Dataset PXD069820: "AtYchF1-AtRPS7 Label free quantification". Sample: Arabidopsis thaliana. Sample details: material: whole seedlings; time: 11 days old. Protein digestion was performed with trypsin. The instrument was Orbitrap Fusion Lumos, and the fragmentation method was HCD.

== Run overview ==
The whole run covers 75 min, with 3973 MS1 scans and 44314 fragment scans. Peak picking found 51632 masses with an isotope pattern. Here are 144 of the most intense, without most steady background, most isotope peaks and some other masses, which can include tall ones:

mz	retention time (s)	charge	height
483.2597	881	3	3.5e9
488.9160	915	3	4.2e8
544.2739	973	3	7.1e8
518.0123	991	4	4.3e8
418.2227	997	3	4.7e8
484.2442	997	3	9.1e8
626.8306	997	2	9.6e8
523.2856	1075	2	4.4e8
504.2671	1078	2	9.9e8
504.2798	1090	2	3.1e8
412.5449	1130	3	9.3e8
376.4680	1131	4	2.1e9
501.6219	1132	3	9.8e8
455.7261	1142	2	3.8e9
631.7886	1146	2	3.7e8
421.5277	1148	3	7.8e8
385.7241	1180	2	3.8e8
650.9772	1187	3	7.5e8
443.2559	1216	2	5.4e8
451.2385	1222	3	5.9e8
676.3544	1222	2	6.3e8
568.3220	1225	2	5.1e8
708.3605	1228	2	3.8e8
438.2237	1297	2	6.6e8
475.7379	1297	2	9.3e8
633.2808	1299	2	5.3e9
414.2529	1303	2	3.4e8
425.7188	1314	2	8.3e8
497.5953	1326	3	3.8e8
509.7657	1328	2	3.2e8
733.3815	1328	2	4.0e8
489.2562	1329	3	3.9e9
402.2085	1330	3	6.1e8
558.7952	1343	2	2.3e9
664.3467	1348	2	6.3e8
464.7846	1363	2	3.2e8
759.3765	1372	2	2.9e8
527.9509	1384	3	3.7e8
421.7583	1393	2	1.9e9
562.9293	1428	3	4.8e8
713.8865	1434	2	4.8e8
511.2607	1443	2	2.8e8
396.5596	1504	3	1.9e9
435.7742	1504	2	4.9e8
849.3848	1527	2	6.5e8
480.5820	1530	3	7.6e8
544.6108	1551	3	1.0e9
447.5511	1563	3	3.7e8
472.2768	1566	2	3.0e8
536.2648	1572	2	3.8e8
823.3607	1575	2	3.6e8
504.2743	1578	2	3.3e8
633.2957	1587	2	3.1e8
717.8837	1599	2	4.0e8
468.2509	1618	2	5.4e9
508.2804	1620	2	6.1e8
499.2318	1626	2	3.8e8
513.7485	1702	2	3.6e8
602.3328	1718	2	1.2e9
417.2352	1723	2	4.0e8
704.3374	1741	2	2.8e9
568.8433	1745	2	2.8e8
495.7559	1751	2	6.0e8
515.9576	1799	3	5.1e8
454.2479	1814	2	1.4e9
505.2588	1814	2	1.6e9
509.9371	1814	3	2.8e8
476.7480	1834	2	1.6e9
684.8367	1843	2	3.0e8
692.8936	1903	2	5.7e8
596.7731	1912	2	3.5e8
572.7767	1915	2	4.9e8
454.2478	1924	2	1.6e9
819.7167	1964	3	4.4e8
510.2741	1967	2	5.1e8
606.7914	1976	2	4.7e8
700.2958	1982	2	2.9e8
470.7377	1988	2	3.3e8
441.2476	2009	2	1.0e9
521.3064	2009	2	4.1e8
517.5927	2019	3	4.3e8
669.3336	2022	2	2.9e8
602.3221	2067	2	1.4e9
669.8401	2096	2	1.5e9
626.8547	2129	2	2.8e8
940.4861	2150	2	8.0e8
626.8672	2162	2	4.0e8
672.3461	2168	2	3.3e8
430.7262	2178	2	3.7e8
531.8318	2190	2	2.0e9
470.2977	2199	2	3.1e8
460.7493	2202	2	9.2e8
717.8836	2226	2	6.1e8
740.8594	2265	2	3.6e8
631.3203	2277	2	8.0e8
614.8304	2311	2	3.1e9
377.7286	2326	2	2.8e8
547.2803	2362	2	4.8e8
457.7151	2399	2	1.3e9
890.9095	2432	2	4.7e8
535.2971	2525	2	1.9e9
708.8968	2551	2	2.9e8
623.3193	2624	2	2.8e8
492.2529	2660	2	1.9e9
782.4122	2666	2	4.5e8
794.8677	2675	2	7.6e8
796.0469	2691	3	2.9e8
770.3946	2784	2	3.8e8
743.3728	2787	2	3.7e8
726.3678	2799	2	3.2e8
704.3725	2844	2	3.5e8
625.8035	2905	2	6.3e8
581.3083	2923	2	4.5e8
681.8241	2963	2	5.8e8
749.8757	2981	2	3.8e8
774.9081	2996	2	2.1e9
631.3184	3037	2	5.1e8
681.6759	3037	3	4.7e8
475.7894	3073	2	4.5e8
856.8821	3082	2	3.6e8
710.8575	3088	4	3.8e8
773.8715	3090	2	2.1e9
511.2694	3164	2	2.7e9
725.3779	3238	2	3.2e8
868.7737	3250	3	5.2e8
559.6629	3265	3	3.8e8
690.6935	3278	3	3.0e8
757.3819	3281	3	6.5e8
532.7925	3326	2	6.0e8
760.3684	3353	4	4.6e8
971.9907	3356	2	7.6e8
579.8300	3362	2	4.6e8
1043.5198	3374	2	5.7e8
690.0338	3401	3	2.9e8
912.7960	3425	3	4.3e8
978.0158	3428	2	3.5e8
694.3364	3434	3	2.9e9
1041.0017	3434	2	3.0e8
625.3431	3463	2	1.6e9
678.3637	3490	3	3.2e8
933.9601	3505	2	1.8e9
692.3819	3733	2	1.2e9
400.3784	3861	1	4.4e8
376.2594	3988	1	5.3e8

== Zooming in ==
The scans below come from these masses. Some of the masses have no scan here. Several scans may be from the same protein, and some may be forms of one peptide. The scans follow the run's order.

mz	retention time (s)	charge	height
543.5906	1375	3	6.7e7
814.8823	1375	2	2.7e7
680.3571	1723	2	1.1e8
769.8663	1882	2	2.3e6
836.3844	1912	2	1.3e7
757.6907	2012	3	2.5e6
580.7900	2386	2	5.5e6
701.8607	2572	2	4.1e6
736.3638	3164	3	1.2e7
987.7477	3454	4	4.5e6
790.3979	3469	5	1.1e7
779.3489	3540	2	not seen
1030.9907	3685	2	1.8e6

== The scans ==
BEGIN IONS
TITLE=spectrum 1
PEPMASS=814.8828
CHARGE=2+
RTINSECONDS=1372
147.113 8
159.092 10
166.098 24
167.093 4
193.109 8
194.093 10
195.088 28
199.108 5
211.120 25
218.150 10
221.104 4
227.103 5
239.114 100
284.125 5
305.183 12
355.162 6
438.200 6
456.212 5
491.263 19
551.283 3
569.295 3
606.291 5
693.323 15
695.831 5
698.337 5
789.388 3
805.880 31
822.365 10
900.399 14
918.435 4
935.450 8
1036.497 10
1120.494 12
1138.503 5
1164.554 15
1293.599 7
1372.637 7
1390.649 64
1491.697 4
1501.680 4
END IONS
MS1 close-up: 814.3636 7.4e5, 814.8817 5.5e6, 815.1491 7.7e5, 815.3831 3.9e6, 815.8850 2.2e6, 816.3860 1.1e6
Proposed peptides: {"HTPEGATLESDWSAK": "99%"}
Source protein: Transketolase-1, chloroplastic (TKL-1, Q8RWV0)
Peak assignments: b2 = 239.114, y13 = 1390.649, precursor-H2O++ = 805.880, a2 = 211.120, y4 = 491.263, y11 = 1164.554, y6 = 693.323, b11-H2O = 1120.494, y3 = 305.183, y7 = 822.365, y2 = 218.150, Imm-W = 159.092, y9 = 1036.497, y1 = 147.113, y8 = 935.450, y13-H2O = 1372.637, y12 = 1293.599, int(PEGA) = 355.162, int(PE) = 227.103, b11 = 1138.503, y13++ = 695.831, y5 = 606.291, int(TP) = 199.108, int(PEG) = 284.125, int(PEGAT) = 456.212, b2-H2O = 221.104, y14 = 1491.697, b9-H2O = 918.435, int(PEGATL) = 569.295, b8-H2O = 789.388

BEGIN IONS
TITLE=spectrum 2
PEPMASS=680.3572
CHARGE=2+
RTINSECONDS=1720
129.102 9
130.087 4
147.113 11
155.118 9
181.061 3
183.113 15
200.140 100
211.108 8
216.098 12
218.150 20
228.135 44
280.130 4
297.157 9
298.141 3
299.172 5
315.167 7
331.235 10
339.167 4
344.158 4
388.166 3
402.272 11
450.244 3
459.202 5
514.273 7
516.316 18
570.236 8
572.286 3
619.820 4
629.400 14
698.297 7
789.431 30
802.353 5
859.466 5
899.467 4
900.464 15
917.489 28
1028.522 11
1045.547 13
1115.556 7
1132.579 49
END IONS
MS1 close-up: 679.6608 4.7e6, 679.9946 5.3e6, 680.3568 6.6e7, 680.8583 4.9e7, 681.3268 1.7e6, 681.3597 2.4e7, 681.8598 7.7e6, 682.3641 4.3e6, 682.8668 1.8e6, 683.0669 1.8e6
Proposed peptides: {"NLSQQC(+57.02)LNALAK": "99%"}
Source protein: Transketolase-1, chloroplastic (TKL-1, Q8RWV0) (or a close relative)
Peak assignments: a2 = 200.140, y10 = 1132.579, b2 = 228.135, y7 = 789.431, y8 = 917.489, y2 = 218.150, y5 = 516.316, y8-NH3 = 900.464, y6 = 629.400, y9 = 1045.547, int(SQ) = 216.098, y9-NH3 = 1028.522, y4 = 402.272, y1 = 147.113, y3 = 331.235, y1-H2O = 129.102, b3-H2O = 297.157, b2-NH3 = 211.108, b3 = 315.167, y10-NH3 = 1115.556, int(C(+57.02)LNA) = 459.202, int(LNA) = 299.172, int(SQQ) = 344.158, y1-NH3 = 130.087, int(C(+57.02)LN) = 388.166, b3-NH3 = 298.141

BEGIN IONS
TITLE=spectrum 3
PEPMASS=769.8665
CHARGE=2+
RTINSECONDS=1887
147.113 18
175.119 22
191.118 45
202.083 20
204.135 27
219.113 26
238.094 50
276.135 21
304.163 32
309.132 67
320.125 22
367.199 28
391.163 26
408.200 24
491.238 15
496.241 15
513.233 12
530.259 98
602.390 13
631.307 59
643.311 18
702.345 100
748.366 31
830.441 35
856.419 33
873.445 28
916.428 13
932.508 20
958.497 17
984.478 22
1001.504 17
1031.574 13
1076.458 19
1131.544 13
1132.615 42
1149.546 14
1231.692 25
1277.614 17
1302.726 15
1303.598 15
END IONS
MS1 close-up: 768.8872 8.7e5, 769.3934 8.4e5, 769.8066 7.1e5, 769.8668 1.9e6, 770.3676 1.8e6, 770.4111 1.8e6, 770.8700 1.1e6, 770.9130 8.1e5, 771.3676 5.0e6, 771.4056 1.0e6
Proposed peptides: {"AFGDFQK(+43.01)ATPEER": "90%"}
Source protein: Transketolase-1, chloroplastic (TKL-1, Q8RWV0)
Peak assignments: y6 = 702.345, y4 = 530.259, y5 = 631.307, a2 = 191.118, y7-NH3 = 856.419, y2 = 304.163, y7 = 873.445, b4 = 391.163, b2 = 219.113, y8-NH3 = 984.478, int(FGD) = 320.125, y1 = 175.119, b3 = 276.135, y8 = 1001.504, b9-H2O++ = 496.241, y11-NH3 = 1303.598, y9-NH3 = 1131.544, y4-NH3 = 513.233

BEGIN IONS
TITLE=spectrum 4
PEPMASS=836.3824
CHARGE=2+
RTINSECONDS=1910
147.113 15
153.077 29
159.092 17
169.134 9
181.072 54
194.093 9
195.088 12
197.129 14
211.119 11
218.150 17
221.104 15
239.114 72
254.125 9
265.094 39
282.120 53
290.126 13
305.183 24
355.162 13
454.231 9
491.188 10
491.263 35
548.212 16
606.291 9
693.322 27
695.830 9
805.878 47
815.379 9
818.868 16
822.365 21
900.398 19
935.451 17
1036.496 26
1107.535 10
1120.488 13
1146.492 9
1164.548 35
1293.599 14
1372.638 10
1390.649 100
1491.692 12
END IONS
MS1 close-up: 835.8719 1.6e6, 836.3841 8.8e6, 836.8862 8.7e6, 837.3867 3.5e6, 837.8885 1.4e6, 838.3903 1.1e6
Relative to scan 1, the neutral mass is about 43.00 Da heavier. Recurring here: that scan's y7, y8, y9, y11, y12, y13, y13++ and y14. Moved by the same mass: that scan's b2 to 282.120.
Proposed peptides: {"(+43.01)-HTPEGATLESDWSAK": "90%"}
Source protein: Transketolase-1, chloroplastic (TKL-1, Q8RWV0)
Peak assignments: y13 = 1390.649, b1 = 181.072, b2 = 282.120, y4 = 491.263, y11 = 1164.548, a1 = 153.077, y6 = 693.322, y9 = 1036.496, y3 = 305.183, y7 = 822.365, y2 = 218.150, y8 = 935.451, Imm-W = 159.092, y1 = 147.113, y12 = 1293.599, int(PEGA) = 355.162, y14 = 1491.692, y13-H2O = 1372.638, y10 = 1107.535, a2 = 254.125, y5 = 606.291, y13++ = 695.830

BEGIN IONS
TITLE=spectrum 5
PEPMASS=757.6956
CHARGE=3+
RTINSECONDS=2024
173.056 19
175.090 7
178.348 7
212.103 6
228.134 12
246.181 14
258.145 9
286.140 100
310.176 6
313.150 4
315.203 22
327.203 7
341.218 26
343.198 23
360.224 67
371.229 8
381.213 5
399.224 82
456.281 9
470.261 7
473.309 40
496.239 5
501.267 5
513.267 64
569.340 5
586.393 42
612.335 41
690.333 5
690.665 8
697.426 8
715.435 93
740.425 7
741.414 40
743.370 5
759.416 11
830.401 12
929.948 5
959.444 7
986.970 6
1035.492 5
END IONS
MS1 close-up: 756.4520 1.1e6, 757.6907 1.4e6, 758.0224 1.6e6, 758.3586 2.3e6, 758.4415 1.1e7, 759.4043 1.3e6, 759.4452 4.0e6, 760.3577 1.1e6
Proposed peptides: {"AMPNTLM(+15.99)FRPADGNETAGAYK": "45%", "AM(+15.99)PNTLMFRPADGNETAGAYK": "15%", "none of these": "40%"}
Source protein: Transketolase-1, chloroplastic (TKL-1, Q8RWV0), if the peptide is right
Peak assignments, assuming the first: y19+++ isotope = 690.665, a2 = 175.090, y2 = 310.176, y19+++ = 690.333, y3 = 381.213

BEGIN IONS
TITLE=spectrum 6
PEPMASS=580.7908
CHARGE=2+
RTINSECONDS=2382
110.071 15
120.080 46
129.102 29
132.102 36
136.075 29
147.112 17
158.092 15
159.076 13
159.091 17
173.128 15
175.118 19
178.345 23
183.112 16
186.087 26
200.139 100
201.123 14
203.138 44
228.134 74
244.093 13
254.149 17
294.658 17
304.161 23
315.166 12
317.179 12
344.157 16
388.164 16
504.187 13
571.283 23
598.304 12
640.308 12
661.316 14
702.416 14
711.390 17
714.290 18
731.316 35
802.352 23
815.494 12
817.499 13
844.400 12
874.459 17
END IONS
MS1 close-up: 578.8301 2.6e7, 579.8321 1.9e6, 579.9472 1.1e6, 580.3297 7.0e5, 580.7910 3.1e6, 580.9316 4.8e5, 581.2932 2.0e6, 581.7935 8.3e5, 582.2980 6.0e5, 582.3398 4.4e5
Against scan 2, the neutral mass is about 199.13 Da lighter. Recurring here: scan 2's b2 and b3. Shifted by that mass: that scan's y3 to 132.102 (y1 here), y4 to 203.138 (y2 here), y5 to 317.179 (y3 here).
Proposed peptides: {"NLSQQC(+57.02)LNAL": "99%"}
Source protein: Transketolase-1, chloroplastic (TKL-1, Q8RWV0) (or a close relative)
Peak assignments: a2 = 200.139, b2 = 228.134, y2 = 203.138, y1 = 132.102, b6 = 731.316, int(NA) = 186.087, b5 = 571.283, b6-NH3 = 714.290, int(C(+57.02)LN) = 388.164, int(SQQ) = 344.157, int(LS-H2O) = 183.112, int(NA-CO) = 158.092, int(LS-CO) = 173.128, int(LS) = 201.123, int(SQQC(+57.02)) = 504.187, y3 = 317.179, b7 = 844.400, b3 = 315.166

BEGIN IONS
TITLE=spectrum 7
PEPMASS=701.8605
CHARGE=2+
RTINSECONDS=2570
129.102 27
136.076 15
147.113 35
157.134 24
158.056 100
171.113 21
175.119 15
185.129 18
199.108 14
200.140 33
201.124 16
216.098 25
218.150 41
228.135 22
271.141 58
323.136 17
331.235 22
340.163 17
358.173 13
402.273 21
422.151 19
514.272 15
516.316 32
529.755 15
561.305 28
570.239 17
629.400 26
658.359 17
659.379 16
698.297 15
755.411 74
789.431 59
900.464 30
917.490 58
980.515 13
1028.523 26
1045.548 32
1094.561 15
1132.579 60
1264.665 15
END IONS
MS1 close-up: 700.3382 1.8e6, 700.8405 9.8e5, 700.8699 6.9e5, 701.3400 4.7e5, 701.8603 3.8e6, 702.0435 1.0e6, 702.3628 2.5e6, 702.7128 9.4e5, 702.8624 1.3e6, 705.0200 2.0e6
Relative to scan 2, this peptide measures about 43.01 Da heavier. Shared peaks include that scan's y3, y4, y5, y6, y7, y8, y9 and y10. Moved by the same mass: that scan's b2 to 271.141, b3 to 358.173.
Proposed peptides: {"(+43.01)-NLSQQC(+57.02)LNALAK": "90%"}
Source protein: Transketolase-1, chloroplastic (TKL-1, Q8RWV0) (or a close relative)
Peak assignments: b1 = 158.056, y10 = 1132.579, y7 = 789.431, y8 = 917.490, b2 = 271.141, y2 = 218.150, y1 = 147.113, y2-H2O = 200.140, y5 = 516.316, y9 = 1045.548, y8-NH3 = 900.464, y1-H2O = 129.102, y6 = 629.400, y9-NH3 = 1028.523, int(SQ) = 216.098, int(AL-CO) = 157.134, y3 = 331.235, int(LN) = 228.135, y4 = 402.273, int(AL) = 185.129, b3-H2O = 340.163, y2-NH3 = 201.124, b3 = 358.173

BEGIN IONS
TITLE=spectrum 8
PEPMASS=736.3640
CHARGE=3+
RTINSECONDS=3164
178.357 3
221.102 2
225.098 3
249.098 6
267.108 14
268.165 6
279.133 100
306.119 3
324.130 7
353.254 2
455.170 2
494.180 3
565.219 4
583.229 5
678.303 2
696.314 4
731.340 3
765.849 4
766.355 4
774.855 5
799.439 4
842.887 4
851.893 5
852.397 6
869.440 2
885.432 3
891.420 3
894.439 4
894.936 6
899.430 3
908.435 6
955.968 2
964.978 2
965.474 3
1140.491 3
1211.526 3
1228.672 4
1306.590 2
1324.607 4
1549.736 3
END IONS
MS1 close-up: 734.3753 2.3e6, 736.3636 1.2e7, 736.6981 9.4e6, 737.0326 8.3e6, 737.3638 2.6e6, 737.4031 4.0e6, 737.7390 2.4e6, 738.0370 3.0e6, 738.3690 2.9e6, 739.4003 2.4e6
Proposed peptides: {"EHGMGAIC(+57.02)NGIALHSPGLIPY": "99%"}
Source protein: Transketolase-1, chloroplastic (TKL-1, Q8RWV0)
Peak assignments: y2 = 279.133, b2 = 267.108, b3 = 324.130, b18++ = 908.435, b2-H2O = 249.098, int(PGL) = 268.165, b17++ isotope = 852.397, b15++ = 774.855, b6 = 583.229, b17++ = 851.893, b15-H2O++ isotope = 766.355, b7 = 696.314, b15-H2O++ = 765.849, b17-H2O++ = 842.887, b13 = 1324.607, b6-H2O = 565.219, b3-H2O = 306.119, b19++ isotope = 965.474, b5-H2O = 494.180, b11 = 1140.491, b18-H2O++ = 899.430, int(HS) = 225.098, b12 = 1211.526, b14++ = 731.340, b13-H2O = 1306.590, b7-H2O = 678.303, b19++ = 964.978, b4 = 455.170, b19-H2O++ = 955.968

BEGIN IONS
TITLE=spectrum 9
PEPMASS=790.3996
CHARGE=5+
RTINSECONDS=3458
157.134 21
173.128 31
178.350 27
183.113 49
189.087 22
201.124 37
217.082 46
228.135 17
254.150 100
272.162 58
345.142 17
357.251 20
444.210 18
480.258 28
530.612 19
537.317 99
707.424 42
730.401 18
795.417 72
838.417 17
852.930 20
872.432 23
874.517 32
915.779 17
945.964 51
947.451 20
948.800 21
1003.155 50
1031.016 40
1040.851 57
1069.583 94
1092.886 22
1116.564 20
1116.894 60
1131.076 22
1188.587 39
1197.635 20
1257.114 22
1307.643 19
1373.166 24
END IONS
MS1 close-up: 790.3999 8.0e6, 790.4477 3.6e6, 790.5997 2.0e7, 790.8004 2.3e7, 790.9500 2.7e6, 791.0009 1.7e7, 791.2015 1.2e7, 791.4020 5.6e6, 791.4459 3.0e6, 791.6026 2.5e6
Proposed peptides: {"ISALSEAGVIYVMTHDSIGLGEDGPTHQPIEHIASFR": "99%"}
Source protein: Transketolase-1, chloroplastic (TKL-1, Q8RWV0)
Peak assignments: b3-H2O = 254.150, y9 = 1069.583, y14++ = 795.417, y31+++ isotope = 1116.894, b3 = 272.162, y28+++ = 1040.851, y17++ = 945.964, y27+++ = 1003.155, b2-H2O = 183.113, int(SE) = 217.082, y19++ = 1031.016, y22++ = 1188.587, b2 = 201.124, a2 = 173.128, y4 = 480.258, y25++ = 1373.166, int(SE-CO) = 189.087, y21++ = 1131.076, b25++ = 1257.114, y30+++ = 1092.886, y26+++ = 948.800, y10 = 1197.635, y15++ = 852.930, y31+++ = 1116.564, y14+++ = 530.612, b26++ = 1307.643, y6 = 730.401, int(AGV) = 228.135, y23+++ = 838.417, y25+++ = 915.779, int(SEAG) = 345.142

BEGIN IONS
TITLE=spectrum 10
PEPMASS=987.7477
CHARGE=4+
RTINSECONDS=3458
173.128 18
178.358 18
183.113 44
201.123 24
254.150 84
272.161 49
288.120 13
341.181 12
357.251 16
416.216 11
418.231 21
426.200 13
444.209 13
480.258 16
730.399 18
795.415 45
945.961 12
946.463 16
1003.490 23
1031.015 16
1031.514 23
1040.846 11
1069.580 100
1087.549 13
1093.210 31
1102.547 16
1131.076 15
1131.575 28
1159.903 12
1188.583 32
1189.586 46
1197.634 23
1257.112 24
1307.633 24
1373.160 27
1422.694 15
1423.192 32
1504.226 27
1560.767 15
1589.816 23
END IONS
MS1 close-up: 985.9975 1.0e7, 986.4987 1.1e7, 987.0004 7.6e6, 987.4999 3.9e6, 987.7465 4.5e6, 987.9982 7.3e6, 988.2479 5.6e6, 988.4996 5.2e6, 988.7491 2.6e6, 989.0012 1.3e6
The same neutral mass as scan 9, in a different charge state and at about the same time. Shared peaks include scan 9's y10, y14++, y17++, y19++, y21++, y22++, y25++ and y28+++.
Proposed peptides: {"ISALSEAGVIYVMTHDSIGLGEDGPTHQPIEHIASFR": "99%"}
Source protein: Transketolase-1, chloroplastic (TKL-1, Q8RWV0)
Peak assignments: y9 = 1069.580, b3-H2O = 254.150, b3 = 272.161, y14++ = 795.415, b2-H2O = 183.113, y22++ = 1188.583, y26++ isotope = 1423.192, y21++ isotope = 1131.575, y25++ = 1373.160, y27++ = 1504.226, b26++ = 1307.633, b2 = 201.123, b25++ = 1257.112, y19++ isotope = 1031.514, y10 = 1197.634, y14 = 1589.816, y6 = 730.399, a2 = 173.128, y19++ = 1031.015, y17++ isotope = 946.463, y4 = 480.258, y28++ = 1560.767, y26++ = 1422.694, y21++ = 1131.076, y20++ = 1087.549, int(SEA) = 288.120, y17++ = 945.961, y28+++ = 1040.846

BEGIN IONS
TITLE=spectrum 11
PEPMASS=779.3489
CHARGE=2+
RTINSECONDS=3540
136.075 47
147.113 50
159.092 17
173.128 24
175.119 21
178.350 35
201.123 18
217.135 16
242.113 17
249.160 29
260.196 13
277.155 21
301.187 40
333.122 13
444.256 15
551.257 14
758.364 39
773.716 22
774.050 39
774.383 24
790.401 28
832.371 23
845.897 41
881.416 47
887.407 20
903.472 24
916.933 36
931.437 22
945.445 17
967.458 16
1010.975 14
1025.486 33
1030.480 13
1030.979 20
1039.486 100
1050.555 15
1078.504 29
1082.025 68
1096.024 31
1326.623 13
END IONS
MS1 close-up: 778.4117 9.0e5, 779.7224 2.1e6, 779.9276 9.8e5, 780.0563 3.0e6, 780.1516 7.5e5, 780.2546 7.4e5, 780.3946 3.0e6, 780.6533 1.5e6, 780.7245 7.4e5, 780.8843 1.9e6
Proposed peptides: {"C(+57.02)ATFFVFTDYMR": "85%", "none of these": "15%"}
Source protein: Transketolase-1, chloroplastic (TKL-1, Q8RWV0) (or a close relative)
Peak assignments: Imm-Y = 136.075, y8 = 1078.504, y6 = 832.371, y7 = 931.437, y1 = 175.119, b3 = 333.122, y10 = 1326.623

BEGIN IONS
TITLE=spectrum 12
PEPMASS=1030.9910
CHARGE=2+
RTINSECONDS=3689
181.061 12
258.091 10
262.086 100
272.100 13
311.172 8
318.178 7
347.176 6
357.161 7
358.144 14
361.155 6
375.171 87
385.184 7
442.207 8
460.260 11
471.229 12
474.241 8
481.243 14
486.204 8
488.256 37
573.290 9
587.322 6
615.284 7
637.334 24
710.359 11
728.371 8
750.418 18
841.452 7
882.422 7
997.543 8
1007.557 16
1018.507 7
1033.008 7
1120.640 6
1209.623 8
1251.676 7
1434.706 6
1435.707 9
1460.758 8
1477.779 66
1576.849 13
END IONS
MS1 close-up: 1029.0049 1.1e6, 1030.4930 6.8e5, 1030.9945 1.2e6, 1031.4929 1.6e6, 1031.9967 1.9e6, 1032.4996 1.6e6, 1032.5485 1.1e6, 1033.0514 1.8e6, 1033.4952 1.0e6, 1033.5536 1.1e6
Proposed peptides: {"(+43.01)-NNLGWPYEPFQVPDDVK": "40%", "none of these": "60%"}
Source protein: Transketolase-1, chloroplastic (TKL-1, Q8RWV0), if the peptide is right
Peak assignments: b2 = 272.100, y5 = 573.290, b4 = 442.207, b3 = 385.184

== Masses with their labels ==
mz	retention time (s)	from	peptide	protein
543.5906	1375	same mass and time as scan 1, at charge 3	HTPEGATLESDWSAK	TKL-1
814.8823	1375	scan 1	HTPEGATLESDWSAK	TKL-1
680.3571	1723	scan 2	NLSQQC(+57.02)LNALAK	TKL-1 (or a close relative)
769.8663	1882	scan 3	AFGDFQK(+43.01)ATPEER	TKL-1
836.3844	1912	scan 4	(+43.01)-HTPEGATLESDWSAK	TKL-1
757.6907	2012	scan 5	AMPNTLM(+15.99)FRPADGNETAGAYK (only a guess)	TKL-1, if the peptide is right
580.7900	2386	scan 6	NLSQQC(+57.02)LNAL	TKL-1 (or a close relative)
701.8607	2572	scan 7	(+43.01)-NLSQQC(+57.02)LNALAK	TKL-1 (or a close relative)
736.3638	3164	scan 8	EHGMGAIC(+57.02)NGIALHSPGLIPY	TKL-1
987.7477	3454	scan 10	ISALSEAGVIYVMTHDSIGLGEDGPTHQPIEHIASFR	TKL-1
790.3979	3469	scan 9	ISALSEAGVIYVMTHDSIGLGEDGPTHQPIEHIASFR	TKL-1
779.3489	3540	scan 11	C(+57.02)ATFFVFTDYMR	TKL-1 (or a close relative)
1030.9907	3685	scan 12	(+43.01)-NNLGWPYEPFQVPDDVK (only a guess)	TKL-1, if the peptide is right

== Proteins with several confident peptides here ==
- Scans 1, 2, 3, 4, 6, 7, 8, 9, 10 and 11: 7 peptides of Transketolase-1, chloroplastic (TKL-1, Q8RWV0). These scans cover residues 376-390, 435-446, 468-480, 488-520 and 525-561 of its 741 residues. 3 of the peptides could also come from a close relative. Scans 5 and 12 may belong here too.